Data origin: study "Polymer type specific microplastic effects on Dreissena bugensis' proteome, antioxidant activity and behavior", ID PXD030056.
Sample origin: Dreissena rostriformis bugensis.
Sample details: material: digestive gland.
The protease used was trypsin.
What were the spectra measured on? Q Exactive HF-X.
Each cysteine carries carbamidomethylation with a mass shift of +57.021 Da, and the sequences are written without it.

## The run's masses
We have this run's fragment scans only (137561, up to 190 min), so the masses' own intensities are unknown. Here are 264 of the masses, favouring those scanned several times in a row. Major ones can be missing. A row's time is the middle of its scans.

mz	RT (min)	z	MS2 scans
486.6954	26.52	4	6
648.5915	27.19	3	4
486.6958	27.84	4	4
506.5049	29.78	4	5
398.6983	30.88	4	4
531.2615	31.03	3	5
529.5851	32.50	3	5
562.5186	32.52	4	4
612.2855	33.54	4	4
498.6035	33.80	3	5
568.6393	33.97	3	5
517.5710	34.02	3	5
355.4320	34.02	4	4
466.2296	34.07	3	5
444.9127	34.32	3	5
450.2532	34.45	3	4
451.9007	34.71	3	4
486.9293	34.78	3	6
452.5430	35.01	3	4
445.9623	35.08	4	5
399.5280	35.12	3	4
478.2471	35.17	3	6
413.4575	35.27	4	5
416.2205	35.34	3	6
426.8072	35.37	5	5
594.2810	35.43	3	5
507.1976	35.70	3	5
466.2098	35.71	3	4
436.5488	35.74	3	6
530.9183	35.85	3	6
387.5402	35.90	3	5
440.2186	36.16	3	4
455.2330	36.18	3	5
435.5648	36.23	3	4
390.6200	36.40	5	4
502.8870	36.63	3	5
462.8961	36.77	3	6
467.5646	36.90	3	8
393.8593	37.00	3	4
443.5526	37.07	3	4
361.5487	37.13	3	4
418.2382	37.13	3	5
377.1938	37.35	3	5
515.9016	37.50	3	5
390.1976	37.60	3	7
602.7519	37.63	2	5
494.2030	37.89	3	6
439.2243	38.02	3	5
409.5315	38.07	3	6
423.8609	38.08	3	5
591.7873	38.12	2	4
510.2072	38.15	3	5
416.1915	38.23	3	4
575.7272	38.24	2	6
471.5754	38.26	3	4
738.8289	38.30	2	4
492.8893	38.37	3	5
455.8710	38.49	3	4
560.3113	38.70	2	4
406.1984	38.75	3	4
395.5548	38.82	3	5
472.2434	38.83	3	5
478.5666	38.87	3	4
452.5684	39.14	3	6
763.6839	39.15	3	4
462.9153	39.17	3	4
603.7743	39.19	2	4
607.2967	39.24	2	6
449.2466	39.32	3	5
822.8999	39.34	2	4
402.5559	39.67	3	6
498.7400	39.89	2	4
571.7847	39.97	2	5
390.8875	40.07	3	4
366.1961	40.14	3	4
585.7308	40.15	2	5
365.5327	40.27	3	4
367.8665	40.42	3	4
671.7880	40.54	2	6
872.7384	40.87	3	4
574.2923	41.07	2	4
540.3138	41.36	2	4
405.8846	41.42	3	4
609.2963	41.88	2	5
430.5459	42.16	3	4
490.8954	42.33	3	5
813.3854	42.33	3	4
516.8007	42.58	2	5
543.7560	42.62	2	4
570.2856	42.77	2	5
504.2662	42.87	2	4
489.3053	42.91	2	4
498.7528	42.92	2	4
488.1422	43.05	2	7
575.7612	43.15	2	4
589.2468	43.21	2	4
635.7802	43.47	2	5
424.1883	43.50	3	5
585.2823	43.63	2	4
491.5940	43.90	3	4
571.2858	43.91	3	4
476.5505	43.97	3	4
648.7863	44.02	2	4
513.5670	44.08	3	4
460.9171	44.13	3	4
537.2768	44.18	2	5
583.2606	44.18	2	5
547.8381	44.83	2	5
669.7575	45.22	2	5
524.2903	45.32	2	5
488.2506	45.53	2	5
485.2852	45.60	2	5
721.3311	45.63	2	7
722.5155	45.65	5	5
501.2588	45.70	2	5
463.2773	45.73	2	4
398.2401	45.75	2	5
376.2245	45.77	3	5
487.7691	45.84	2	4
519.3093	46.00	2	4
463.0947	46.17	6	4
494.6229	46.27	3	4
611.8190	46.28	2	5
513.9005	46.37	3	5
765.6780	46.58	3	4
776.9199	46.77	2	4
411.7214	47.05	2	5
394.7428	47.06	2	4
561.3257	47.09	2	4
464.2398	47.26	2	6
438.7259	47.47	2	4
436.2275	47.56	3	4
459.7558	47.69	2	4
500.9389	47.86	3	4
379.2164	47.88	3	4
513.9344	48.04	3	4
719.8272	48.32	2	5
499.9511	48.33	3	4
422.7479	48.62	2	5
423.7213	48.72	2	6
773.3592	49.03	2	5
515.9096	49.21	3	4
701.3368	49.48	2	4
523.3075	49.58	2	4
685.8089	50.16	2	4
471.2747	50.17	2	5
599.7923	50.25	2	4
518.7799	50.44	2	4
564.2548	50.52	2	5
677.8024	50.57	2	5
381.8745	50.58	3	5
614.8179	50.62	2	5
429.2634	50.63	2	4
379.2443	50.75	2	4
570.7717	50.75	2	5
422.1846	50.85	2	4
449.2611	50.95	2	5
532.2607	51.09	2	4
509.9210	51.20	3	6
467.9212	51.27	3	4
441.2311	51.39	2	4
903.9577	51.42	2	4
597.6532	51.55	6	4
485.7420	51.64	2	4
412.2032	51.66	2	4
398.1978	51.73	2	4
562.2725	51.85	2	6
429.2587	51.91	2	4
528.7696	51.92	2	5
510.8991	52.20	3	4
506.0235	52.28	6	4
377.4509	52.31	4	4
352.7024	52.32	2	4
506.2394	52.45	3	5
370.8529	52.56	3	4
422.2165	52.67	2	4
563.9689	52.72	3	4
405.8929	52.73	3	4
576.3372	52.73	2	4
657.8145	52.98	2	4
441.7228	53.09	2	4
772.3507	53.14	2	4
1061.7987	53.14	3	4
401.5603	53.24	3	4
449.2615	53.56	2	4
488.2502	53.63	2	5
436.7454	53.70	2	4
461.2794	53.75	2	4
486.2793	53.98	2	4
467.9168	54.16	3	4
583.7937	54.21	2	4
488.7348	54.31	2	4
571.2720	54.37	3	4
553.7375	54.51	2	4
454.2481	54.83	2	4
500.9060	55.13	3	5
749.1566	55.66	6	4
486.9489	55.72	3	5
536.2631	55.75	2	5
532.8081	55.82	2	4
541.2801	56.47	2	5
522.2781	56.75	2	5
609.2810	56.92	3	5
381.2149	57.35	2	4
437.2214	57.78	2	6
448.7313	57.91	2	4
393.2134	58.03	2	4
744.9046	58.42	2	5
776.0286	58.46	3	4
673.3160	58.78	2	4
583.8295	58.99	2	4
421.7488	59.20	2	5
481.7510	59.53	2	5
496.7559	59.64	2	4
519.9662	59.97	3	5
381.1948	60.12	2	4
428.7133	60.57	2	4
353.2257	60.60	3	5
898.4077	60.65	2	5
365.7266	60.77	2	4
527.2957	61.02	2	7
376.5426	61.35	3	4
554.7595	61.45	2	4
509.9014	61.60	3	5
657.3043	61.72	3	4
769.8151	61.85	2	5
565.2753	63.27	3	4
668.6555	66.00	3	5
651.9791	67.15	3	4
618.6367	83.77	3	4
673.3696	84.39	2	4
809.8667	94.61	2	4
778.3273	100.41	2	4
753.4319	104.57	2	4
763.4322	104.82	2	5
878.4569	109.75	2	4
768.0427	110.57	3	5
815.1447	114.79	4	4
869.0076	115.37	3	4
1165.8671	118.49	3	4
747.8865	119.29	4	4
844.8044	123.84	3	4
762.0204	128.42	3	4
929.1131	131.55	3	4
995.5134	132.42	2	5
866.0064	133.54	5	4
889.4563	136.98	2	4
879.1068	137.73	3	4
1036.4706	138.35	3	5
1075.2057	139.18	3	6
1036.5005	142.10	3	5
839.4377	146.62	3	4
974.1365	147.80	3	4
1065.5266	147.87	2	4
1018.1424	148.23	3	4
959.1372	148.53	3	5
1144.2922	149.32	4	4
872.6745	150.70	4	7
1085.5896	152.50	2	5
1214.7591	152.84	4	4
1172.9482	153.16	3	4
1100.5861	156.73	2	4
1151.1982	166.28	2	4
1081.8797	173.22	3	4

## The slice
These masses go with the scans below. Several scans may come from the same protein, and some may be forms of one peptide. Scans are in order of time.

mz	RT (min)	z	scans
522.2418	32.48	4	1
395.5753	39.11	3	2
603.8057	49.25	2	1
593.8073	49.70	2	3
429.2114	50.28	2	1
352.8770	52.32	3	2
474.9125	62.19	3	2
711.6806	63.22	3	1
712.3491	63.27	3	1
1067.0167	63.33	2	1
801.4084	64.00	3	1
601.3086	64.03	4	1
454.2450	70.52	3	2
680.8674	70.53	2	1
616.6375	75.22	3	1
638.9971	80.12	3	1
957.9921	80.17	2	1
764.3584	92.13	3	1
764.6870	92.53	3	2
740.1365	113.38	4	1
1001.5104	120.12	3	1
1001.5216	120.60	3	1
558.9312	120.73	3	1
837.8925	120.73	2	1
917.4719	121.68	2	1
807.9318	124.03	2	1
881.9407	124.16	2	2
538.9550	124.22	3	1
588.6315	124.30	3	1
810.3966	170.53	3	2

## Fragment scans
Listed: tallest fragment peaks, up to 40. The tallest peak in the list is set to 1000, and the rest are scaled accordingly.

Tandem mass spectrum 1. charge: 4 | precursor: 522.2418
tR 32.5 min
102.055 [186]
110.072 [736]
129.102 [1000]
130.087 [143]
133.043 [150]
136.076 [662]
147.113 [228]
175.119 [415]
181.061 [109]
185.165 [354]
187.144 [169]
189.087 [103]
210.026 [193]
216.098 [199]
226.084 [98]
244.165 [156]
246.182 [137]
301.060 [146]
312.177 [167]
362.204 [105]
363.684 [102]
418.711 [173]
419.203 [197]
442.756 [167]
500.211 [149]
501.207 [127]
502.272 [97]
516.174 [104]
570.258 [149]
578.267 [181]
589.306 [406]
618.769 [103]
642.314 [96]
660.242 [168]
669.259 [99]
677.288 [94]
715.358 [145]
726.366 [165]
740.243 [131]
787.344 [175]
Interpretation: NETDNQTKWDQHSNNVR 90%
Annotated peaks: y(1) +R at 175.119 | y(4) +NNV at 502.272 | y(5) +S at 589.306 | y(6) +H at 726.366 | y(6) 2+ at 363.684 | y(9) 2+ +WDQ at 578.267 | y(10) 2+ +K at 642.314 | y(7)-H2O 2+ at 418.711 | y(7)-NH3 2+ at 419.203 | b(2)-H2O at 226.084 | a(2) at 216.098 | imm(E) at 102.055 | imm(H) at 110.072

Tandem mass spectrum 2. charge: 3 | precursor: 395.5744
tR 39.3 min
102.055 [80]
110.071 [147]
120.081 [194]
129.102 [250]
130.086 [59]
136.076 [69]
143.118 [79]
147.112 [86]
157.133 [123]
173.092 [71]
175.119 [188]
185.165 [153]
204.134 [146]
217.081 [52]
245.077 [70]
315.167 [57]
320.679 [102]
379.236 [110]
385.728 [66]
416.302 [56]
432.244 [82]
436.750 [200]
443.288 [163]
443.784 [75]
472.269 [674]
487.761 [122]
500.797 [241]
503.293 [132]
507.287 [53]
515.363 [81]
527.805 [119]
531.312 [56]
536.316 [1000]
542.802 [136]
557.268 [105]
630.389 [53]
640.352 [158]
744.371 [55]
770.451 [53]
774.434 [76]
Interpretation: LADRVDVIRK 99%
Annotated peaks: y(1) +K at 147.112 | y(3) +IR at 416.302 | y(4) +V at 515.363 | y(5) +D at 630.389 | y(7) 2+ +RV at 443.288 | y(8) 2+ +D at 500.797 | y(9) 2+ +A at 536.316 | y(1)-H2O at 129.102 | y(1)-NH3 at 130.086 | y(9)-NH3 2+ at 527.805 | a(2) at 157.133

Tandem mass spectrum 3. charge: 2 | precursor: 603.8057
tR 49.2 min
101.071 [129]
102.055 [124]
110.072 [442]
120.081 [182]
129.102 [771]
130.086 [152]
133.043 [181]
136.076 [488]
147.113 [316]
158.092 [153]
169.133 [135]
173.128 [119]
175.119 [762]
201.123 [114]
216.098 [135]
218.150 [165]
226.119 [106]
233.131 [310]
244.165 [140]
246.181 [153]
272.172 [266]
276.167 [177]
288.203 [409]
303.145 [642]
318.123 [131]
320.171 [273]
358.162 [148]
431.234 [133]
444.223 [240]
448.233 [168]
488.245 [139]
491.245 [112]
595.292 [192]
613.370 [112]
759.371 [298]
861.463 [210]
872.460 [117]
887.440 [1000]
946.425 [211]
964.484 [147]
Interpretation: YRPNVELCR 95%
Annotated peaks: y(1) +R at 175.119 | y(3) +LC at 448.233 | y(7) at 887.440 | y(7) 2+ at 444.223 | b(2) +YR at 320.171 | b(6) at 759.371 | b(7) +L at 872.460 | y(1)-NH3 at 158.092 | y(2)-NH3 at 318.123 | b(2)-NH3 at 303.145 | precursor-NH3 2+ at 595.292 | imm(E) at 102.055 | imm(C(cam)) at 133.043 | imm(Y) at 136.076

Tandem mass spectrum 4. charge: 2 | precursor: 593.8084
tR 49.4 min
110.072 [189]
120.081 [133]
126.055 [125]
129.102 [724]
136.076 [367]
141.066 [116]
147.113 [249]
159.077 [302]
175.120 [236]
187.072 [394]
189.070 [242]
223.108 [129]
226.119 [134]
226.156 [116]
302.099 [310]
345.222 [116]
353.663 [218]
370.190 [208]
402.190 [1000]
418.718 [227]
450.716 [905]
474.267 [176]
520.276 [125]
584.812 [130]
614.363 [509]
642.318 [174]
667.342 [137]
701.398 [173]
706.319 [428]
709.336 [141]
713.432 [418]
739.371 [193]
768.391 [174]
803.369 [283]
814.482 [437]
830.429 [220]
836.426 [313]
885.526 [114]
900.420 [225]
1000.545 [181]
Interpretation: QQLQADLQDK 55%; or QGDRDRPVSR picked at isotope +1 5%
Annotated peaks, assuming the first: y(1) +K at 147.113 | y(1)-H2O at 129.102 | precursor-H2O 2+ at 584.812

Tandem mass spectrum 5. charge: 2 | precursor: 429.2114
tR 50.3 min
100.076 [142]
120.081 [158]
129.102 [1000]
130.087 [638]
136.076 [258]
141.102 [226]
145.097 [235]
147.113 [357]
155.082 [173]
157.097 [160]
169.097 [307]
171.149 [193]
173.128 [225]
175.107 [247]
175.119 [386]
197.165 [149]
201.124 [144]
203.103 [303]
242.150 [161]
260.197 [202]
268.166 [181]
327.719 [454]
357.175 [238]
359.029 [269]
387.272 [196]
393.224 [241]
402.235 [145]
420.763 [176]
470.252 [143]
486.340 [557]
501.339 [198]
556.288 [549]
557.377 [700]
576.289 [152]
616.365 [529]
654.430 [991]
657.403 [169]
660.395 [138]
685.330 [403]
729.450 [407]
Interpretation: ATEYAFR 98%
Annotated peaks: y(1) +R at 175.119 | y(3) +AF at 393.224 | y(4) +Y at 556.288 | y(5) +E at 685.330 | b(2)-H2O at 155.082 | a(2) at 145.097 | imm(F) at 120.081 | imm(Y) at 136.076

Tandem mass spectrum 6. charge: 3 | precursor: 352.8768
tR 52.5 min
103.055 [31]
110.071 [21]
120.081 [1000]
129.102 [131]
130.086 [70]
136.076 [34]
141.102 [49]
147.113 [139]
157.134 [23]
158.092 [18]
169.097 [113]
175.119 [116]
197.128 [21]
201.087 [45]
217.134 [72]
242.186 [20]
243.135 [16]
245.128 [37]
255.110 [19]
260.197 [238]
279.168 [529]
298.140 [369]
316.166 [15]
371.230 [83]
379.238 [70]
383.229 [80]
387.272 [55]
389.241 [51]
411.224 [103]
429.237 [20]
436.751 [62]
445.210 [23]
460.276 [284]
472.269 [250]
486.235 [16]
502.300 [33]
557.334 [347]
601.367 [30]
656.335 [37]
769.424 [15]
Relative to scan 2, this peptide measures about 128.09 Da lighter. Shifted by that mass, divided by the ion's charge: scan 2's y(4) to 387.272 (y(3) here), y(5) to 502.300 (y(4) here), y(7) 2+ to 379.238 (y(6) 2+ here), y(8) 2+ to 436.751 (y(7) 2+ here), y(9) 2+ to 472.269 (y(8) 2+ here).
Interpretation: LADRVDVIR 90%
Annotated peaks: y(1) +R at 175.119 | y(3) +VI at 387.272 | y(4) +D at 502.300 | y(5) +V at 601.367 | y(6) 2+ +R at 379.238 | y(7) 2+ +D at 436.751 | y(8) 2+ +A at 472.269 | b(7) at 769.424 | y(1)-NH3 at 158.092 | a(2) at 157.134

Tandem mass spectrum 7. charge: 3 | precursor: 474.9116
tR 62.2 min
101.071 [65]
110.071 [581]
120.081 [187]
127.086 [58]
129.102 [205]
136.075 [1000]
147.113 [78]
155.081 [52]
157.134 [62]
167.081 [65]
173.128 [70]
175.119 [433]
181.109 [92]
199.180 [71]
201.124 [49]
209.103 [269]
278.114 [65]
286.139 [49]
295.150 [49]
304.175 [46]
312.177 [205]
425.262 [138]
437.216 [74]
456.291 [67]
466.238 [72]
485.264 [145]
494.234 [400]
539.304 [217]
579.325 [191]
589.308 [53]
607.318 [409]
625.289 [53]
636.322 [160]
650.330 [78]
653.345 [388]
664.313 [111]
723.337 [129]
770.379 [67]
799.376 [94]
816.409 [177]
Interpretation: HALDGLYNNLHR 99%
Annotated peaks: y(1) +R at 175.119 | y(2) +H at 312.177 | y(3) +L at 425.262 | y(4) +N at 539.304 | y(5) +N at 653.345 | y(6) +Y at 816.409 | b(2) +HA at 209.103 | b(4) +LD at 437.216 | b(5) +G at 494.234 | b(6) +L at 607.318 | b(7) +Y at 770.379 | y(2)-NH3 at 295.150 | y(5)-NH3 at 636.322 | y(6)-NH3 at 799.376 | b(3)-H2O at 304.175 | b(6)-H2O at 589.308 | a(2) at 181.109 | a(5) at 466.238 | a(6) at 579.325 | int. YN at 278.114 | int. LDG at 286.139 | imm(H) at 110.071 | imm(Y) at 136.075

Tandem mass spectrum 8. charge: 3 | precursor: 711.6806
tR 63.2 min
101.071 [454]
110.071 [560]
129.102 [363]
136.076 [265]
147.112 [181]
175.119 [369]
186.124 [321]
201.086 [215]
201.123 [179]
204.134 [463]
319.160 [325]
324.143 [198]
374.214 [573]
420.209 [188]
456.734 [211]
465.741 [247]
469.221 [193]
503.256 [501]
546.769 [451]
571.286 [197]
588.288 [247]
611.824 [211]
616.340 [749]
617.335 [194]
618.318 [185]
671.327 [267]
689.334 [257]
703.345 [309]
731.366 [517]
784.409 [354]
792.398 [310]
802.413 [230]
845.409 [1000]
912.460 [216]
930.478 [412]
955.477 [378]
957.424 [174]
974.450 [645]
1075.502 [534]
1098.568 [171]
Interpretation: EAIHHTLQQTENDLEAQR 99%
Annotated peaks: y(1) +R at 175.119 | y(3) +AQ at 374.214 | y(4) +E at 503.256 | y(5) +L at 616.340 | y(6) +D at 731.366 | y(7) +N at 845.409 | y(8) +E at 974.450 | y(9) +T at 1075.502 | b(2) +EA at 201.086 | b(5) +IHH at 588.288 | b(6) +T at 689.334 | b(7) +L at 802.413 | b(8) +Q at 930.478 | b(8) 2+ at 465.741 | y(8)-NH3 at 957.424 | b(6)-H2O at 671.327 | b(7)-H2O at 784.409 | b(8)-H2O at 912.460 | b(8)-H2O 2+ at 456.734 | b(10)-H2O 2+ at 571.286 | imm(Q) at 101.071 | imm(H) at 110.071

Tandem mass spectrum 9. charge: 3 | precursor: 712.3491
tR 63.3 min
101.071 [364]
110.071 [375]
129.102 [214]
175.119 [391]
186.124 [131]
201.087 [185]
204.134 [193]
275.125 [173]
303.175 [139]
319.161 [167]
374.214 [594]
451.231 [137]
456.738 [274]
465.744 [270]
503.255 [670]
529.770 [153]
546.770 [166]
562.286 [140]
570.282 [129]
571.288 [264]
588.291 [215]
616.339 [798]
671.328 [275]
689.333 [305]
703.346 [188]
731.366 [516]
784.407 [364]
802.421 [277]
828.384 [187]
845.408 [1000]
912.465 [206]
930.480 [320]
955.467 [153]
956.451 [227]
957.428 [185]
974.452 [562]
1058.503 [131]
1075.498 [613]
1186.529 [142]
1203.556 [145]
Interpretation: EAIHHTLQQTENDLEAQR picked at isotope +2 99%
Annotated peaks: y(1) +R at 175.119 | y(2) +Q at 303.175 | y(3) +A at 374.214 | y(4) +E at 503.255 | y(5) +L at 616.339 | y(6) +D at 731.366 | y(7) +N at 845.408 | y(8) +E at 974.452 | y(9) +T at 1075.498 | y(10) +Q at 1203.556 | b(2) +EA at 201.087 | b(4) +IH at 451.231 | b(5) +H at 588.291 | b(6) +T at 689.333 | b(7) +L at 802.421 | b(8) +Q at 930.480 | b(8) 2+ at 465.744 | b(9) 2+ +Q at 529.770 | y(7)-NH3 at 828.384 | y(8)-H2O at 956.451 | y(8)-NH3 at 957.428 | y(10)-NH3 at 1186.529 | b(5)-H2O at 570.282 | b(6)-H2O at 671.328 | b(7)-H2O at 784.407 | b(8)-H2O at 912.465 | b(8)-H2O 2+ at 456.738 | b(10)-H2O 2+ at 571.288 | int. HH at 275.125 | imm(Q) at 101.071 | imm(H) at 110.071

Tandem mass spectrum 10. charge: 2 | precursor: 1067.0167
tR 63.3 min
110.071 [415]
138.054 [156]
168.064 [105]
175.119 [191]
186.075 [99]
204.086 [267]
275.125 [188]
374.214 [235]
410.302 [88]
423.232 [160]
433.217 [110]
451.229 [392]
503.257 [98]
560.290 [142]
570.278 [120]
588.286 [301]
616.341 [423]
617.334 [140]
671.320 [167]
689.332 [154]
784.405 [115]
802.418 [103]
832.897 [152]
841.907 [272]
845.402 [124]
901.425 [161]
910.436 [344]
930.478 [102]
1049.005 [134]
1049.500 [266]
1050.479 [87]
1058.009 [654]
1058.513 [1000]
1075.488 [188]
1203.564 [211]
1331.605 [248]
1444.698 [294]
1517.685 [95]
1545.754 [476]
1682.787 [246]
The same neutral mass as scan 8, in a different charge state and at about the same time. Recurring here: that scan's b(7), b(8), y(1), y(3), y(4), y(5), y(7) and y(9).
Interpretation: EAIHHTLQQTENDLEAQR 99%
Annotated peaks: y(1) +R at 175.119 | y(3) +AQ at 374.214 | y(4) +E at 503.257 | y(5) +L at 616.341 | y(7) +ND at 845.402 | y(9) +TE at 1075.488 | y(10) +Q at 1203.564 | y(11) +Q at 1331.605 | y(12) +L at 1444.698 | y(13) +T at 1545.754 | y(14) +H at 1682.787 | y(14) 2+ at 841.907 | y(15) 2+ +H at 910.436 | b(4) at 451.229 | b(5) +H at 588.286 | b(6) +T at 689.332 | b(7) +L at 802.418 | b(8) +Q at 930.478 | b(13) at 1517.685 | y(14)-H2O 2+ at 832.897 | y(15)-H2O 2+ at 901.425 | b(4)-H2O at 433.217 | b(5)-H2O at 570.278 | b(6)-H2O at 671.320 | b(7)-H2O at 784.405 | a(4) at 423.232 | a(5) at 560.290 | precursor-H2O 2+ at 1058.009 | precursor-NH3 2+ at 1058.513 | int. HH at 275.125 | imm(H) at 110.071

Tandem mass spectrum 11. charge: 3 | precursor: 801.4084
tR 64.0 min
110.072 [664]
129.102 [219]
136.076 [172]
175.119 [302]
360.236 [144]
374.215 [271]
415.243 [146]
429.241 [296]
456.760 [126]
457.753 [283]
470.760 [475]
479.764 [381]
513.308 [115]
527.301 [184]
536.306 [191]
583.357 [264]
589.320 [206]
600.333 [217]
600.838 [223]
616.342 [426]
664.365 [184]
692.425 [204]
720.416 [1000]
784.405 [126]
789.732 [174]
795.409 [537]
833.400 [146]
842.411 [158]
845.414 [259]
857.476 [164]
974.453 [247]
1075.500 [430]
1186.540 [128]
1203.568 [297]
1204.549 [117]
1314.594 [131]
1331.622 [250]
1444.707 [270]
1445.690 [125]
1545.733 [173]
Relative to scan 8, this peptide measures about 269.18 Da heavier. Recurring here: scan 8's y(1), y(3), y(5), y(7), y(8) and y(9). Moved by the same mass, divided by the ion's charge: that scan's b(5) to 857.476 (b(7) here), b(8) 2+ to 600.333 (b(10) 2+ here).
Interpretation: LREAIHHTLQQTENDLEAQR 99%
Annotated peaks: y(1) +R at 175.119 | y(3) +AQ at 374.215 | y(5) +LE at 616.342 | y(7) +ND at 845.414 | y(8) +E at 974.453 | y(9) +T at 1075.500 | y(10) +Q at 1203.568 | y(11) +Q at 1331.622 | y(12) +L at 1444.707 | b(5) at 583.357 | b(6) +H at 720.416 | b(7) +H at 857.476 | b(7) 2+ at 429.241 | b(8) 2+ +T at 479.764 | b(9) 2+ +L at 536.306 | b(10) 2+ +Q at 600.333 | b(11) 2+ +Q at 664.365 | y(10)-NH3 at 1186.540 | y(11)-NH3 at 1314.594 | y(14)-NH3 2+ at 833.400 | b(8)-H2O 2+ at 470.760 | b(9)-H2O 2+ at 527.301 | a(6) at 692.425 | precursor-H2O 3+ at 795.409 | imm(H) at 110.072 | b(10) 2+ isotope at 600.838

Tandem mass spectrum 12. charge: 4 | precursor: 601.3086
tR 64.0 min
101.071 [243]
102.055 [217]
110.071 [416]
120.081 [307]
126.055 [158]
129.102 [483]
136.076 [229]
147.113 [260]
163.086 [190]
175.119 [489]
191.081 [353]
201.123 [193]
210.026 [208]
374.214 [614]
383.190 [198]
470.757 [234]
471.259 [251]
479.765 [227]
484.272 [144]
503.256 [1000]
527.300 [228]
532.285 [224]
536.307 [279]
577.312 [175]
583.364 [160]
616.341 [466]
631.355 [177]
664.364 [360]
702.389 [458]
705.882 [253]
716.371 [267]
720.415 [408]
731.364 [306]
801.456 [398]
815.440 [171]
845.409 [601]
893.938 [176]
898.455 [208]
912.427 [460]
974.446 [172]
Same neutral mass as scan 11, in a different charge state and at about the same time. Recurring here: that scan's b(8) 2+, b(9) 2+, b(11) 2+, y(1), y(3), y(5), y(7) and y(8).
Interpretation: LREAIHHTLQQTENDLEAQR 99%
Annotated peaks: y(1) +R at 175.119 | y(3) +AQ at 374.214 | y(4) +E at 503.256 | y(5) +L at 616.341 | y(6) +D at 731.364 | y(7) +N at 845.409 | y(8) +E at 974.446 | b(5) at 583.364 | b(6) +H at 720.415 | b(8) 2+ +HT at 479.765 | b(9) 2+ +L at 536.307 | b(11) 2+ +QQ at 664.364 | b(15) 2+ at 893.938 | b(8)-H2O 2+ at 470.757 | b(9)-H2O 2+ at 527.300 | b(12)-H2O 2+ at 705.882 | int. TLQQ at 471.259 | imm(Q) at 101.071 | imm(E) at 102.055 | imm(H) at 110.071

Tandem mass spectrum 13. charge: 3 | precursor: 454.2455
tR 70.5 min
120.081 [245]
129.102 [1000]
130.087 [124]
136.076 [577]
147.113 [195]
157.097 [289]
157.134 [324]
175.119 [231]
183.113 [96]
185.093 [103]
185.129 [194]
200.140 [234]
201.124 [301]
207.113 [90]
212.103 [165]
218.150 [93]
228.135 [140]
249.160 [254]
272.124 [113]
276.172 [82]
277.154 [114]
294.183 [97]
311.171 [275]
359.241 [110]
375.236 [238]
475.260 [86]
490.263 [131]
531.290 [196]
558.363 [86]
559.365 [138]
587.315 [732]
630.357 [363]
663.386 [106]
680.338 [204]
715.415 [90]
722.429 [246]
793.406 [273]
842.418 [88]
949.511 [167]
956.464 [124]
Interpretation: SPNISFKPDSLR 99%
Annotated peaks: y(1) +R at 175.119 | y(3) +SL at 375.236 | y(4) +D at 490.263 | y(5) +P at 587.315 | y(6) +K at 715.415 | y(8) +SF at 949.511 | y(8) 2+ at 475.260 | b(2) +SP at 185.093 | a(2) at 157.097 | imm(F) at 120.081

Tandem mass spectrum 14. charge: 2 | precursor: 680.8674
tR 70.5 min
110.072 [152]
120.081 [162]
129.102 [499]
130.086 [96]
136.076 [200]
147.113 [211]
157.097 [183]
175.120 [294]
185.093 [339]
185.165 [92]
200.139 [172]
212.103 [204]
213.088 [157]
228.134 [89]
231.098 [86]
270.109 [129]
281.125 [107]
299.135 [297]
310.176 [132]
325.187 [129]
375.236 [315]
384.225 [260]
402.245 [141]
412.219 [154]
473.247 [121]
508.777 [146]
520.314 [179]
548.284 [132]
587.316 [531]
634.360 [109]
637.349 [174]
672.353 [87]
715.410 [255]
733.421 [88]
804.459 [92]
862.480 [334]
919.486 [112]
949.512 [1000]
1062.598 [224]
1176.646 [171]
The same neutral mass as scan 13, at another charge and at about the same time. Recurring here: that scan's b(2), y(1), y(3), y(5), y(6) and y(8).
Interpretation: SPNISFKPDSLR 99%
Annotated peaks: y(1) +R at 175.120 | y(3) +SL at 375.236 | y(5) +PD at 587.316 | y(6) +K at 715.410 | y(7) +F at 862.480 | y(8) +S at 949.512 | y(9) +I at 1062.598 | y(10) +N at 1176.646 | y(11) 2+ +P at 637.349 | b(2) +SP at 185.093 | b(3) +N at 299.135 | b(4) +I at 412.219 | b(3)-H2O at 281.125 | a(2) at 157.097 | a(4) at 384.225 | precursor-NH3 2+ at 672.353 | int. NI-CO at 200.139 | int. PN at 212.103 | int. PD at 213.088 | int. NI at 228.134 | int. PNI at 325.187 | imm(F) at 120.081

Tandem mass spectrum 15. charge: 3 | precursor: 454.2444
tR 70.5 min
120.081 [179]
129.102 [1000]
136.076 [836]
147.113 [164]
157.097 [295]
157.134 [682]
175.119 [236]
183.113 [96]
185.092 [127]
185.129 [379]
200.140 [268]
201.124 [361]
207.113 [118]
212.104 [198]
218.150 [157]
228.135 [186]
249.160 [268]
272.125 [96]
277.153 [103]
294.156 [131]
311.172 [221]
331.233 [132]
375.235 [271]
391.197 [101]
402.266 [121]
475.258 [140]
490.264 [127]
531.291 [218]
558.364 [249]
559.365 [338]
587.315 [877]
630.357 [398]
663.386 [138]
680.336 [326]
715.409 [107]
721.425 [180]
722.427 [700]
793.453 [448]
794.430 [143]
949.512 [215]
The same precursor as scan 13 and at about the same time. Shared peaks include that scan's b(2), y(1), y(3), y(4), y(5), y(6), y(8) and y(8) 2+.
Interpretation: SPNISFKPDSLR 99%
Annotated peaks: y(1) +R at 175.119 | y(3) +SL at 375.235 | y(4) +D at 490.264 | y(5) +P at 587.315 | y(6) +K at 715.409 | y(8) +SF at 949.512 | y(8) 2+ at 475.258 | b(2) +SP at 185.092 | a(2) at 157.097 | imm(F) at 120.081

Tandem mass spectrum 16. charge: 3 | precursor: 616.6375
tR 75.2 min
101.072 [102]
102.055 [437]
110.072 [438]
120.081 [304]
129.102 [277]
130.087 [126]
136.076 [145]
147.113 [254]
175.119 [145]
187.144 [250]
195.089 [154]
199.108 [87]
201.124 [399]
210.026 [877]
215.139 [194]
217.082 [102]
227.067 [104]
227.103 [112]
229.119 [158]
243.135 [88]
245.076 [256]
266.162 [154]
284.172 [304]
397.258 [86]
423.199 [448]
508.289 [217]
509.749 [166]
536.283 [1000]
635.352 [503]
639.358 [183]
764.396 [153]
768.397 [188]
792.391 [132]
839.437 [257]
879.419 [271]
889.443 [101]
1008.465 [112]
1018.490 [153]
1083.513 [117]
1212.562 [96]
Interpretation: HGIDIVEDEAENQLHK picked at isotope +1 99%
Annotated peaks: y(1) +K at 147.113 | y(2) +H at 284.172 | y(3) +L at 397.258 | y(5) +NQ at 639.358 | y(6) +E at 768.397 | y(7) +A at 839.437 | y(9) +DE at 1083.513 | b(2) +HG at 195.089 | b(4) +ID at 423.199 | b(5) +I at 536.283 | b(6) +V at 635.352 | b(7) +E at 764.396 | b(8) +D at 879.419 | b(9) +E at 1008.465 | y(1)-H2O at 129.102 | y(1)-NH3 at 130.087 | y(2)-H2O at 266.162 | y(4)-NH3 at 508.289 | int. ID-CO at 201.124 | int. ED-CO at 217.082 | int. ED-H2O at 227.067 | int. ID at 229.119 | int. ED at 245.076 | imm(Q) at 101.072 | imm(E) at 102.055 | imm(H) at 110.072

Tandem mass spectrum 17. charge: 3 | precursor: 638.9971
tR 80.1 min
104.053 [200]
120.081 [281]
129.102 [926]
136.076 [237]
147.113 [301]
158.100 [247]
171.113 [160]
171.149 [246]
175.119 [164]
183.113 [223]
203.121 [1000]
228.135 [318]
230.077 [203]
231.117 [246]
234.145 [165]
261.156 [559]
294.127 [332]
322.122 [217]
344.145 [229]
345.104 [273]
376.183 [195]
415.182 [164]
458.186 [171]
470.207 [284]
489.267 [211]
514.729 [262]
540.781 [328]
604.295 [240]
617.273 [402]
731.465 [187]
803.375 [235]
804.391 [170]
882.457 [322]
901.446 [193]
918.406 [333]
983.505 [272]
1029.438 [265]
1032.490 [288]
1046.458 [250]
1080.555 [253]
Interpretation: INDDLALKNNSLDLDNK 99%
Annotated peaks: y(1) +K at 147.113 | y(2) +N at 261.156 | y(3) +D at 376.183 | y(4) +L at 489.267 | y(5) +D at 604.295 | y(9) at 1032.490 | y(16) 2+ at 901.446 | b(2) +IN at 228.135 | b(4) +DD at 458.186 | y(1)-H2O at 129.102 | int. DDL at 344.145 | int. NDD at 345.104 | int. DDLA at 415.182

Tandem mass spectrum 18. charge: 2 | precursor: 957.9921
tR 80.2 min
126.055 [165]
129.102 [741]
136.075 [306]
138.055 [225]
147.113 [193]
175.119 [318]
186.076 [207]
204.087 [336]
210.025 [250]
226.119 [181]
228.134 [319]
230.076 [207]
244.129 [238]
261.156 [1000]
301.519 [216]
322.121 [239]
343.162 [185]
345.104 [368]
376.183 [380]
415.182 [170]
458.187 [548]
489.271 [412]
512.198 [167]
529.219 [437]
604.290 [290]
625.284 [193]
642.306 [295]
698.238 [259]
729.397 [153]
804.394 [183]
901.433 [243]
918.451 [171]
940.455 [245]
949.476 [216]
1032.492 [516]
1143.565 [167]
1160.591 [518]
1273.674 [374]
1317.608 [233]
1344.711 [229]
The same neutral mass as scan 17, at another charge and at about the same time. Recurring here: scan 17's b(4), y(1), y(2), y(3), y(4), y(5), y(9) and y(16) 2+.
Interpretation: INDDLALKNNSLDLDNK 99%
Annotated peaks: y(1) +K at 147.113 | y(2) +N at 261.156 | y(3) +D at 376.183 | y(4) +L at 489.271 | y(5) +D at 604.290 | y(7) +SL at 804.394 | y(8) +N at 918.451 | y(9) +N at 1032.492 | y(10) +K at 1160.591 | y(11) +L at 1273.674 | y(12) +A at 1344.711 | y(13) 2+ +L at 729.397 | y(16) 2+ +NDD at 901.433 | b(2) +IN at 228.134 | b(3) +D at 343.162 | b(4) +D at 458.187 | b(6) +LA at 642.306 | y(1)-H2O at 129.102 | y(2)-NH3 at 244.129 | y(10)-NH3 at 1143.565 | b(6)-NH3 at 625.284 | precursor-NH3 2+ at 949.476 | int. ND at 230.076 | int. NDD at 345.104 | int. DDLA at 415.182

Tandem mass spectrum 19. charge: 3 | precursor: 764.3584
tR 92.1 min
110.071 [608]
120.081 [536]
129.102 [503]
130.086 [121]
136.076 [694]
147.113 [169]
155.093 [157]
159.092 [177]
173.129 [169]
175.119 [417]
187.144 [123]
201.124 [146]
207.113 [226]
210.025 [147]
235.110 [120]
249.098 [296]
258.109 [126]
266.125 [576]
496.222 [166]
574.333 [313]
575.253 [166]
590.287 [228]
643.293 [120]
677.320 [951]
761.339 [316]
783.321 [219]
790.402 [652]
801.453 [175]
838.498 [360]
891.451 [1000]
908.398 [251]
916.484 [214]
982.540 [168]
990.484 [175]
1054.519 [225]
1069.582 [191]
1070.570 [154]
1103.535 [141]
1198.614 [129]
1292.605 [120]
Interpretation: HQPPDWFTNNYTISTNAER 90%
Annotated peaks: y(1) +R at 175.119 | y(5) at 590.287 | y(6) +S at 677.320 | y(7) +I at 790.402 | y(8) +T at 891.451 | y(9) +Y at 1054.519 | b(2) +HQ at 266.125 | b(5) +PPD at 575.253 | b(6) +W at 761.339 | b(7) +F at 908.398 | b(2)-NH3 at 249.098 | b(8)-H2O 2+ at 496.222 | int. IS-CO at 173.129 | int. IS at 201.124 | imm(H) at 110.071 | imm(F) at 120.081 | imm(Y) at 136.076 | imm(W) at 159.092

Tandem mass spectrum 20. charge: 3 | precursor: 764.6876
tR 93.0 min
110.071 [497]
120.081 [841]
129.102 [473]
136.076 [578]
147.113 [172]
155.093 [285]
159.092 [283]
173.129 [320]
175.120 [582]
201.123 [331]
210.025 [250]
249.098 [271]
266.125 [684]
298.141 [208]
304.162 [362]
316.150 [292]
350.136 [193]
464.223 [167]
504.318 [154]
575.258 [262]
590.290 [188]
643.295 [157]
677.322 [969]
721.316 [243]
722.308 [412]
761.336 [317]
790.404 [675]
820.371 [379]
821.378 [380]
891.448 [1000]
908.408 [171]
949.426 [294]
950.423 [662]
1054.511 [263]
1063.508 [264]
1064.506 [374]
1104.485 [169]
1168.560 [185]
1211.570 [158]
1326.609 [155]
Interpretation: HQPPDWFTNNYTISTNAER picked at isotope +1 98%
Annotated peaks: y(1) +R at 175.120 | y(2) +E at 304.162 | y(5) +TNA at 590.290 | y(6) +S at 677.322 | y(7) +I at 790.404 | y(8) +T at 891.448 | y(9) +Y at 1054.511 | y(10) +N at 1168.560 | b(2) +HQ at 266.125 | b(5) +PPD at 575.258 | b(6) +W at 761.336 | b(7) +F at 908.408 | b(2)-NH3 at 249.098 | b(16)-NH3 2+ at 950.423 | int. IS-CO at 173.129 | int. IS at 201.123 | imm(H) at 110.071 | imm(F) at 120.081 | imm(Y) at 136.076 | imm(W) at 159.092

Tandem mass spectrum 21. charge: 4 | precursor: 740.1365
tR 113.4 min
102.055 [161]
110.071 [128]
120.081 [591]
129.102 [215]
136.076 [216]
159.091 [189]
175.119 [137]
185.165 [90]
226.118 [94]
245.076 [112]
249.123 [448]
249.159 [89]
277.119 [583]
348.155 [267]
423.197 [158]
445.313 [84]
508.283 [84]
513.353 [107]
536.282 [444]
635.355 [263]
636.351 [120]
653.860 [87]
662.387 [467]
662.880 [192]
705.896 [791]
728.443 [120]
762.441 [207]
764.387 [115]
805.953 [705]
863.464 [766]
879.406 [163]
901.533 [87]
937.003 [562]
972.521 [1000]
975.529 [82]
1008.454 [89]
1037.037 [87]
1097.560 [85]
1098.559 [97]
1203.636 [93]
Interpretation: HGIDIVEDEAENQLHKEVEVIDGIKK 90%
Annotated peaks: y(4) at 445.313 | y(8) at 901.533 | y(17) 2+ at 975.529 | y(19) 2+ +DE at 1097.560 | b(4) at 423.197 | b(5) +I at 536.282 | b(6) +V at 635.355 | b(7) +E at 764.387 | b(8) +D at 879.406 | b(9) +E at 1008.454 | y(1)-H2O at 129.102 | a(5) at 508.283 | imm(E) at 102.055 | imm(H) at 110.071

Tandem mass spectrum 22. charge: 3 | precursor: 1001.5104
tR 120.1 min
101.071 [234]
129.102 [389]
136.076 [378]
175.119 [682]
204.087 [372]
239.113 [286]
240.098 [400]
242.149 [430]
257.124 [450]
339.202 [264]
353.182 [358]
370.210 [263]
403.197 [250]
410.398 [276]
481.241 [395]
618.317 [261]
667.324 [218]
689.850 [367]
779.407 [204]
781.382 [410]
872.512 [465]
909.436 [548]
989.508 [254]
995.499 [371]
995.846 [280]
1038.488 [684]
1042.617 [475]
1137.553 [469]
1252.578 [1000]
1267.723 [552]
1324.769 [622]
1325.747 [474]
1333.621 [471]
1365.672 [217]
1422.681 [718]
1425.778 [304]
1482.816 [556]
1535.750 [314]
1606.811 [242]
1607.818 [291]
Interpretation: QQLQADLQDKNIALGIDVEQYNLTDR picked at isotope +1 85%; or QQLQADLQDKN(deam)IALGIDVEQYNLTDR 10%
Annotated peaks, assuming the first: y(1) +R at 175.119 | y(5) at 618.317 | y(6) +Y at 781.382 | y(7) +Q at 909.436 | y(8) +E at 1038.488 | y(9) +V at 1137.553 | y(10) +D at 1252.578 | y(11) +I at 1365.672 | y(12) +G at 1422.681 | y(13) +L at 1535.750 | y(14) +A at 1606.811 | b(2) +QQ at 257.124 | b(3) +L at 370.210 | b(2)-H2O at 239.113 | b(2)-NH3 at 240.098 | b(3)-NH3 at 353.182 | b(4)-NH3 at 481.241 | b(7)-H2O at 779.407 | b(12)-NH3 2+ at 689.850 | a(1) at 101.071 | precursor-NH3 3+ at 995.499 | int. QL at 242.149 | imm(Y) at 136.076 | y(14) isotope at 1607.818

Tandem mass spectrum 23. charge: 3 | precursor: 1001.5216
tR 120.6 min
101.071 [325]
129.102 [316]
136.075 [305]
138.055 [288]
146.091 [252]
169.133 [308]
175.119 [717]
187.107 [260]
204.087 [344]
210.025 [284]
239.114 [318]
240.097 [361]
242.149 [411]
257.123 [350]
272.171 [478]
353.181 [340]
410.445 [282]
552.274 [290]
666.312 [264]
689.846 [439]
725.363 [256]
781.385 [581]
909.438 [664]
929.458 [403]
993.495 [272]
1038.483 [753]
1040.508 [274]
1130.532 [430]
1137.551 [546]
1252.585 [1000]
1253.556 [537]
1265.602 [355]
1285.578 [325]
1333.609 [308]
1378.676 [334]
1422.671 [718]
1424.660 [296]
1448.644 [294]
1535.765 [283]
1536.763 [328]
Interpretation: QQLQADLQDKNIALGIDVEQYNLTDR picked at isotope +1 85%
Annotated peaks: y(1) +R at 175.119 | y(6) at 781.385 | y(7) +Q at 909.438 | y(8) +E at 1038.483 | y(9) +V at 1137.551 | y(10) +D at 1252.585 | y(12) +GI at 1422.671 | y(13) +L at 1535.765 | b(2) +QQ at 257.123 | b(9) at 1040.508 | b(2)-H2O at 239.114 | b(2)-NH3 at 240.097 | b(3)-NH3 at 353.181 | b(5)-NH3 at 552.274 | b(6)-H2O at 666.312 | b(11)-NH3 at 1265.602 | b(12)-NH3 at 1378.676 | b(12)-NH3 2+ at 689.846 | b(13)-NH3 2+ at 725.363 | a(1) at 101.071 | int. QL at 242.149 | imm(Y) at 136.075 | y(13) isotope at 1536.763

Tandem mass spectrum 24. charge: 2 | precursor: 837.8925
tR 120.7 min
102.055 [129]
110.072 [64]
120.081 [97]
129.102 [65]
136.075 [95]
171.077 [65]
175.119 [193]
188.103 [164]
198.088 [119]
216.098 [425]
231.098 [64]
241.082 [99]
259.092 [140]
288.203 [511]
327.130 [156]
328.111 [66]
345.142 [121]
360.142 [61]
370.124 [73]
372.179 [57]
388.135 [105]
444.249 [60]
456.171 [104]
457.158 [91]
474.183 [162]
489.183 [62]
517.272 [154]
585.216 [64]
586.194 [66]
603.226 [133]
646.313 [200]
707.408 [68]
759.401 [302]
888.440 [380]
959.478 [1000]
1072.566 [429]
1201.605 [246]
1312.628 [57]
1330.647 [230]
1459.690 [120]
Interpretation: NTEEEIAELENDIR 99%
Annotated peaks: y(1) +R at 175.119 | y(2) +I at 288.203 | y(4) +ND at 517.272 | y(5) +E at 646.313 | y(6) +L at 759.401 | y(7) +E at 888.440 | y(8) +A at 959.478 | y(9) +I at 1072.566 | y(10) +E at 1201.605 | y(11) +E at 1330.647 | y(12) +E at 1459.690 | b(2) +NT at 216.098 | b(3) +E at 345.142 | b(4) +E at 474.183 | b(5) +E at 603.226 | y(11)-H2O at 1312.628 | b(2)-H2O at 198.088 | b(3)-H2O at 327.130 | b(3)-NH3 at 328.111 | b(4)-H2O at 456.171 | b(4)-NH3 at 457.158 | b(5)-H2O at 585.216 | b(5)-NH3 at 586.194 | a(2) at 188.103 | int. TE at 231.098 | int. EE-H2O at 241.082 | int. EE at 259.092 | int. TEE at 360.142 | int. EEE-H2O at 370.124 | int. EEI at 372.179 | int. EEE at 388.135 | int. TEEE at 489.183 | imm(E) at 102.055

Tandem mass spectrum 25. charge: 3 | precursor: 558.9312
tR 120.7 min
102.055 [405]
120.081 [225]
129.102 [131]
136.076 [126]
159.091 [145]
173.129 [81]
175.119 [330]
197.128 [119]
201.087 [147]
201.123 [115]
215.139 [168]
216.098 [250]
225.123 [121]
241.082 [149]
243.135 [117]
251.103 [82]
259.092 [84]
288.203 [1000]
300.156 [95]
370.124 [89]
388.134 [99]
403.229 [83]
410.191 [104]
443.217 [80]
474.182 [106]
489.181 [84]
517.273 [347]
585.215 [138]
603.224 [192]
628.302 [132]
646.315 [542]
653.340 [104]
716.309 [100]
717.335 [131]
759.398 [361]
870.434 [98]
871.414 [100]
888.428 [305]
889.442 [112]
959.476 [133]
Same neutral mass as scan 24, in a different charge state and at about the same time. Recurring here: scan 24's b(4), b(5), y(1), y(2), y(4), y(5), y(6) and y(8).
Interpretation: NTEEEIAELENDIR 99%
Annotated peaks: y(1) +R at 175.119 | y(2) +I at 288.203 | y(3) +D at 403.229 | y(4) +N at 517.273 | y(5) +E at 646.315 | y(6) +L at 759.398 | y(8) +AE at 959.476 | b(2) +NT at 216.098 | b(4) +EE at 474.182 | b(5) +E at 603.224 | b(6) +I at 716.309 | y(5)-H2O at 628.302 | y(7)-H2O at 870.434 | y(7)-NH3 at 871.414 | b(5)-H2O at 585.215 | int. AE at 201.087 | int. EI-CO at 215.139 | int. EI-H2O at 225.123 | int. EE-H2O at 241.082 | int. EI at 243.135 | int. EE at 259.092 | int. EEE-H2O at 370.124 | int. EEE at 388.134 | int. TEEE at 489.181 | imm(E) at 102.055

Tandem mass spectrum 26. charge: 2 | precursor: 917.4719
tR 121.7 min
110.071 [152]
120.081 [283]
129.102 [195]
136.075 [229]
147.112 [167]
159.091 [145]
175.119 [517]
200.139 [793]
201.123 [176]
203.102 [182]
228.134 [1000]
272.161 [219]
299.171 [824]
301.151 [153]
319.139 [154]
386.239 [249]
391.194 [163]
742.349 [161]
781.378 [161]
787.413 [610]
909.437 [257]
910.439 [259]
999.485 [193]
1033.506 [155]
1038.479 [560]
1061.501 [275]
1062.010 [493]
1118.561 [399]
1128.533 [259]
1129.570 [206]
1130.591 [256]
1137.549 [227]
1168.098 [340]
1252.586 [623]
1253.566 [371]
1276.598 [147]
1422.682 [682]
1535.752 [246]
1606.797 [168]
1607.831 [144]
Interpretation: NIALGIDVEQYNLTDR 99%
Annotated peaks: y(1) +R at 175.119 | y(3) +TD at 391.194 | y(6) +YNL at 781.378 | y(7) +Q at 909.437 | y(8) +E at 1038.479 | y(9) +V at 1137.549 | y(10) +D at 1252.586 | y(12) +GI at 1422.682 | y(13) +L at 1535.752 | y(14) +A at 1606.797 | b(2) +NI at 228.134 | b(3) +A at 299.171 | a(2) at 200.139 | imm(Y) at 136.075 | y(7) isotope at 910.439

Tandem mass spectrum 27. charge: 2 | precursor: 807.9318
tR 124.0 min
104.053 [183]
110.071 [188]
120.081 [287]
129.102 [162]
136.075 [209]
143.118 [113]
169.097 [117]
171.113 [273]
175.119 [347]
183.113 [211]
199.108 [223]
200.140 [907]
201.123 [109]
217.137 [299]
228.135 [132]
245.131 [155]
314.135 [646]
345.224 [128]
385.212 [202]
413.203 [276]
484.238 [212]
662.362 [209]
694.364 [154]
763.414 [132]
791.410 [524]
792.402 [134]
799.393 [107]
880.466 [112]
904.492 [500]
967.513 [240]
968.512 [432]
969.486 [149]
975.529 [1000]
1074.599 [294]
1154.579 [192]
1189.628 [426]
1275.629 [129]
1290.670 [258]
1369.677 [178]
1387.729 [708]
Interpretation: NLPTDVAIECLTLR 99%
Annotated peaks: y(1) +R at 175.119 | y(5) at 662.362 | y(6) +E at 791.410 | y(7) +I at 904.492 | y(8) +A at 975.529 | y(9) +V at 1074.599 | y(10) +D at 1189.628 | y(11) +T at 1290.670 | y(12) +P at 1387.729 | y(12) 2+ at 694.364 | b(2) +NL at 228.135 | a(2) at 200.140 | int. VA-CO at 143.118 | int. VA at 171.113 | int. PT at 199.108 | int. PTD at 314.135 | int. PTDV at 413.203 | int. PTDVA at 484.238

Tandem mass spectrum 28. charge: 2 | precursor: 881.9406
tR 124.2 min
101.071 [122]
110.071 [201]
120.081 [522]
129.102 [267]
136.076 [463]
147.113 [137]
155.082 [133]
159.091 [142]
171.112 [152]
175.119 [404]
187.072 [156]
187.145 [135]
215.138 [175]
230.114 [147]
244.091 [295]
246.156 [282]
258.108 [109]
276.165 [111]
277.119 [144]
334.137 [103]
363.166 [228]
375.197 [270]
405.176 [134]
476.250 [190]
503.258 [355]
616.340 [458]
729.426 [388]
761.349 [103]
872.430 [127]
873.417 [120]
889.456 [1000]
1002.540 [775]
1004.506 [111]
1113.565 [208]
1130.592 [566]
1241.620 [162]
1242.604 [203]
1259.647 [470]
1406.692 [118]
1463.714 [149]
Interpretation: IGEGFEQLCLLQEAR 99%
Annotated peaks: y(1) +R at 175.119 | y(2) +A at 246.156 | y(3) +E at 375.197 | y(4) +Q at 503.258 | y(5) +L at 616.340 | y(6) +L at 729.426 | y(7) +C at 889.456 | y(8) +L at 1002.540 | y(9) +Q at 1130.592 | y(10) +E at 1259.647 | y(11) +F at 1406.692 | y(12) +G at 1463.714 | b(2) +IG at 171.112 | b(7) at 761.349 | y(7)-NH3 at 872.430 | y(9)-NH3 at 1113.565 | y(10)-H2O at 1241.620 | b(11)-H2O at 1242.604 | precursor-NH3 2+ at 873.417 | int. GE at 187.072 | int. EQ-CO at 230.114 | int. GEG at 244.091 | int. EQ at 258.108 | int. FE at 277.119 | int. EGF at 334.137 | int. FEQ at 405.176 | imm(Q) at 101.071 | imm(F) at 120.081

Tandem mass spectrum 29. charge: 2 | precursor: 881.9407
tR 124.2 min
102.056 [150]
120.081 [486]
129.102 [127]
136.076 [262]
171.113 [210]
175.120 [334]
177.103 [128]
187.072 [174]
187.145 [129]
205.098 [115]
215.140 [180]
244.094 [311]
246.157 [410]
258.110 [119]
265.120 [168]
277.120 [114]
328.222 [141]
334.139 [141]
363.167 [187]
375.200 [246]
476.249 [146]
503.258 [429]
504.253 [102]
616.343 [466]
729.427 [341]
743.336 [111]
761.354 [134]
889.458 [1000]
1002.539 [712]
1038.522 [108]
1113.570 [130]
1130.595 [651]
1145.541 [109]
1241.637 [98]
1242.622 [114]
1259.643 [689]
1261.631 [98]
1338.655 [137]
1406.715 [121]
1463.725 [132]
Same precursor as scan 28 and at about the same time. The peaks in common include scan 28's y(5), y(6), y(7), y(8), y(9), y(10), y(11) and y(12).
Interpretation: IGEGFEQLCLLQEAR 99%
Annotated peaks: y(1) +R at 175.120 | y(2) +A at 246.157 | y(3) +E at 375.200 | y(4) +Q at 503.258 | y(5) +L at 616.343 | y(6) +L at 729.427 | y(7) +C at 889.458 | y(8) +L at 1002.539 | y(9) +Q at 1130.595 | y(10) +E at 1259.643 | y(11) +F at 1406.715 | y(12) +G at 1463.725 | b(2) +IG at 171.113 | b(7) at 761.354 | y(9)-NH3 at 1113.570 | y(10)-H2O at 1241.637 | b(7)-H2O at 743.336 | b(11)-H2O at 1242.622 | int. GF-CO at 177.103 | int. GE at 187.072 | int. GF at 205.098 | int. GEG at 244.094 | int. EQ at 258.110 | int. FE at 277.120 | int. EGF at 334.139 | imm(E) at 102.056 | imm(F) at 120.081

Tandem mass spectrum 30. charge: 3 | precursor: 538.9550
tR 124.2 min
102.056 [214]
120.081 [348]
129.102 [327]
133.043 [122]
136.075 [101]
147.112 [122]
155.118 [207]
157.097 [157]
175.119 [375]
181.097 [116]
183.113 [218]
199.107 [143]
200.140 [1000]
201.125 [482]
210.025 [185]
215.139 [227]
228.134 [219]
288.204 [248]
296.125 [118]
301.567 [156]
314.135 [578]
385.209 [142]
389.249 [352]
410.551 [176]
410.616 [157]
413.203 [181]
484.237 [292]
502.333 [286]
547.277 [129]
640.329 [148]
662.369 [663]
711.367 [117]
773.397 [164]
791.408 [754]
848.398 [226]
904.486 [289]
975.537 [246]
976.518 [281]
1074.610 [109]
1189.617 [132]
The same neutral mass as scan 27, in a different charge state and at about the same time. Shared peaks include scan 27's b(2), y(1), y(5), y(6), y(7), y(8), y(9) and y(10).
Interpretation: NLPTDVAIECLTLR 99%
Annotated peaks: y(1) +R at 175.119 | y(2) +L at 288.204 | y(3) +T at 389.249 | y(4) +L at 502.333 | y(5) +C at 662.369 | y(6) +E at 791.408 | y(7) +I at 904.486 | y(8) +A at 975.537 | y(9) +V at 1074.610 | y(10) +D at 1189.617 | b(2) +NL at 228.134 | b(6) at 640.329 | b(7) +A at 711.367 | y(6)-H2O at 773.397 | a(2) at 200.140 | int. PT-H2O at 181.097 | int. PT at 199.107 | int. LT at 215.139 | int. PTD-H2O at 296.125 | int. PTD at 314.135 | int. PTDV at 413.203 | int. PTDVA at 484.237 | imm(E) at 102.056 | imm(C(cam)) at 133.043

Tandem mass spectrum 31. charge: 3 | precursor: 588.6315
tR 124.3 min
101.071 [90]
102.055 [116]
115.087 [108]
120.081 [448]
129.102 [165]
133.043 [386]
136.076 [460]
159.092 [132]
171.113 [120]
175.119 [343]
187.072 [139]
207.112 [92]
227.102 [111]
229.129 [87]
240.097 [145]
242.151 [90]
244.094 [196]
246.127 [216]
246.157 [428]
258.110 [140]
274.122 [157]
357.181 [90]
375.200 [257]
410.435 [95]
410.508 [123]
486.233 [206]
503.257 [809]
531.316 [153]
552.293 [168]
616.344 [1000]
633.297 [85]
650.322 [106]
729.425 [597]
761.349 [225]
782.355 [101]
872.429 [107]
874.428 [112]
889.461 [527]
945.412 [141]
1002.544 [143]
Interpretation: IGEGFEQLCLLQEAR picked at isotope +1 99%
Annotated peaks: y(1) +R at 175.119 | y(2) +A at 246.157 | y(3) +E at 375.200 | y(4) +Q at 503.257 | y(5) +L at 616.344 | y(6) +L at 729.425 | y(7) +C at 889.461 | y(8) +L at 1002.544 | b(2) +IG at 171.113 | b(4) +EG at 357.181 | b(6) +FE at 633.297 | b(7) +Q at 761.349 | b(8) +L at 874.428 | y(2)-NH3 at 229.129 | y(7)-NH3 at 872.429 | b(5)-H2O at 486.233 | int. GE at 187.072 | int. EQ-H2O at 240.097 | int. QL at 242.151 | int. GEG at 244.094 | int. LC-CO at 246.127 | int. EQ at 258.110 | int. LC at 274.122 | imm(Q) at 101.071 | imm(E) at 102.055 | imm(F) at 120.081 | imm(C(cam)) at 133.043

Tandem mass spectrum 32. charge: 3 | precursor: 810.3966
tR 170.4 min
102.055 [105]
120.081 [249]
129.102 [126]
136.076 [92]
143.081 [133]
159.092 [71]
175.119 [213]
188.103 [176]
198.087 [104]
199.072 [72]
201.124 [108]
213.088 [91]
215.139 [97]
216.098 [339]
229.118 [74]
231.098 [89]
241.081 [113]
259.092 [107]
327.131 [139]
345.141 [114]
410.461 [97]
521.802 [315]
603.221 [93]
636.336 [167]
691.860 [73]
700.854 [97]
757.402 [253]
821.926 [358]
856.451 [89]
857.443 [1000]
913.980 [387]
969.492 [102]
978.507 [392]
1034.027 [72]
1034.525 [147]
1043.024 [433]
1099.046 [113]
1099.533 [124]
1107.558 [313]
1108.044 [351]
Against scan 25, the neutral mass is about 754.40 Da heavier. Shared peaks include that scan's b(2), b(5) and y(1).
Interpretation: NTEEEIAELENDIRGVEEAIR 99%
Annotated peaks: y(1) +R at 175.119 | y(9) 2+ at 521.802 | y(11) 2+ +ND at 636.336 | y(12) 2+ +E at 700.854 | y(13) 2+ +L at 757.402 | y(14) 2+ +E at 821.926 | y(15) 2+ +A at 857.443 | y(16) 2+ +I at 913.980 | y(17) 2+ +E at 978.507 | y(18) 2+ +E at 1043.024 | y(19) 2+ +E at 1107.558 | b(2) +NT at 216.098 | b(3) +E at 345.141 | b(5) +EE at 603.221 | y(12)-H2O 2+ at 691.860 | y(17)-H2O 2+ at 969.492 | y(18)-H2O 2+ at 1034.027 | y(18)-NH3 2+ at 1034.525 | y(19)-NH3 2+ at 1099.046 | b(2)-H2O at 198.087 | b(2)-NH3 at 199.072 | b(3)-H2O at 327.131 | a(2) at 188.103 | int. DI-CO at 201.124 | int. TE-H2O at 213.088 | int. DI at 229.118 | int. TE at 231.098 | int. EE-H2O at 241.081 | int. EE at 259.092 | imm(E) at 102.055

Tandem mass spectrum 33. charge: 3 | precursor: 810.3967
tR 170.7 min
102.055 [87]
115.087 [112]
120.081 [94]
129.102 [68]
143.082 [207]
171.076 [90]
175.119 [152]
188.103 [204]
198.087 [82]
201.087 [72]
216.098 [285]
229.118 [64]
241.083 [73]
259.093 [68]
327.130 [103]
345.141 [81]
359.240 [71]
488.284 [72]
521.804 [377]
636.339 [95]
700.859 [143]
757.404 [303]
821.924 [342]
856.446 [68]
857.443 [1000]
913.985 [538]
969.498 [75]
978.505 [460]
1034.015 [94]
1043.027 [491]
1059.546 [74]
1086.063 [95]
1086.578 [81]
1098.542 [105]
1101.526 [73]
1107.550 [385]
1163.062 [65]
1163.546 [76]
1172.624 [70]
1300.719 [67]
The same precursor as scan 32 and at about the same time. Shared peaks include scan 32's y(12) 2+, y(13) 2+, y(14) 2+, y(15) 2+, y(16) 2+, y(17) 2+, y(18) 2+ and y(19) 2+.
Interpretation: NTEEEIAELENDIRGVEEAIR 99%
Annotated peaks: y(1) +R at 175.119 | y(3) +AI at 359.240 | y(4) +E at 488.284 | y(9) 2+ at 521.804 | y(11) 2+ +ND at 636.339 | y(12) 2+ +E at 700.859 | y(13) 2+ +L at 757.404 | y(14) 2+ +E at 821.924 | y(15) 2+ +A at 857.443 | y(16) 2+ +I at 913.985 | y(17) 2+ +E at 978.505 | y(18) 2+ +E at 1043.027 | y(19) 2+ +E at 1107.550 | b(2) +NT at 216.098 | b(3) +E at 345.141 | y(17)-H2O 2+ at 969.498 | y(18)-H2O 2+ at 1034.015 | y(19)-H2O 2+ at 1098.542 | b(2)-H2O at 198.087 | b(3)-H2O at 327.130 | a(2) at 188.103 | int. AE at 201.087 | int. DI at 229.118 | int. EE-H2O at 241.083 | int. EE at 259.093 | imm(E) at 102.055

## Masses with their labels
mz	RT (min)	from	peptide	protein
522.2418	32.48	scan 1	NETDNQTKWDQHSNNVR	Tektin (A0A9D3Y8C2)
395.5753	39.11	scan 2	LADRVDVIRK	Tektin (A0A9D3Y8C2)
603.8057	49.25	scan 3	YRPNVELCR	Tektin (A0A9D3Y8C2)
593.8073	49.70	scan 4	QQLQADLQDK (uncertain)	Tektin (A0A9D3Y8C2), if the peptide is right
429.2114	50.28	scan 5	ATEYAFR	Tektin (A0A9D3Y8C2)
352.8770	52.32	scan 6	LADRVDVIR	Tektin (A0A9D3Y8C2)
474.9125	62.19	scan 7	HALDGLYNNLHR	Tektin (A0A9D3Y8C2)
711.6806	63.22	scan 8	EAIHHTLQQTENDLEAQR	Tektin (A0A9D3Y8C2)
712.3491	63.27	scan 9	EAIHHTLQQTENDLEAQR picked at isotope +2	Tektin (A0A9D3Y8C2)
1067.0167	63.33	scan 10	EAIHHTLQQTENDLEAQR	Tektin (A0A9D3Y8C2)
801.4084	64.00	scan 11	LREAIHHTLQQTENDLEAQR	Tektin (A0A9D3Y8C2)
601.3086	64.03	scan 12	LREAIHHTLQQTENDLEAQR	Tektin (A0A9D3Y8C2)
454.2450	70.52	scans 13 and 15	SPNISFKPDSLR	Tektin (A0A9D3Y8C2)
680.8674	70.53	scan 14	SPNISFKPDSLR	Tektin (A0A9D3Y8C2)
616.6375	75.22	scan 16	HGIDIVEDEAENQLHK picked at isotope +1	Tektin (A0A9D3Y8C2)
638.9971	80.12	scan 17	INDDLALKNNSLDLDNK	Tektin (A0A9D3Y8C2)
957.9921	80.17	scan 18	INDDLALKNNSLDLDNK	Tektin (A0A9D3Y8C2)
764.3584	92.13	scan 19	HQPPDWFTNNYTISTNAER	Tektin (A0A9D3Y8C2)
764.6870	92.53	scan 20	HQPPDWFTNNYTISTNAER picked at isotope +1	Tektin (A0A9D3Y8C2)
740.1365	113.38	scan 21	HGIDIVEDEAENQLHKEVEVIDGIKK	Tektin (A0A9D3Y8C2)
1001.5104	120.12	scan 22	QQLQADLQDKNIALGIDVEQYNLTDR picked at isotope +1	Tektin (A0A9D3Y8C2)
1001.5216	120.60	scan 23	QQLQADLQDKNIALGIDVEQYNLTDR picked at isotope +1	Tektin (A0A9D3Y8C2)
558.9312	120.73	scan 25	NTEEEIAELENDIR	Tektin (A0A9D3Y8C2)
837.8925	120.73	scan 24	NTEEEIAELENDIR	Tektin (A0A9D3Y8C2)
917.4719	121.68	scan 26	NIALGIDVEQYNLTDR	Tektin (A0A9D3Y8C2)
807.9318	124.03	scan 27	NLPTDVAIECLTLR	Tektin (A0A9D3Y8C2)
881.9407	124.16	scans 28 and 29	IGEGFEQLCLLQEAR	Tektin (A0A9D3Y8C2)
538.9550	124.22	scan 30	NLPTDVAIECLTLR	Tektin (A0A9D3Y8C2)
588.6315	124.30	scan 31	IGEGFEQLCLLQEAR picked at isotope +1	Tektin (A0A9D3Y8C2)
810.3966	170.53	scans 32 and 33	NTEEEIAELENDIRGVEEAIR	Tektin (A0A9D3Y8C2)

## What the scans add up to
- Scans 1, 2, 3, 5, 6, 7, 8, 9, 10, 11, 12, 13, 14, 15, 16, 17, 18, 19, 20, 21, 22, 23, 24, 25, 26, 27, 28, 29, 30, 31, 32 and 33: 19 peptides of Tektin (DPMN_082894, A0A9D3Y8C2, Dreissena polymorpha). These scans cover residues 11-29, 46-72, 106-119, 123-148, 154-206, 238-257, 259-265, 284-304, 322-330 and 360-388 of its 422 residues. Scan 4 may belong here too.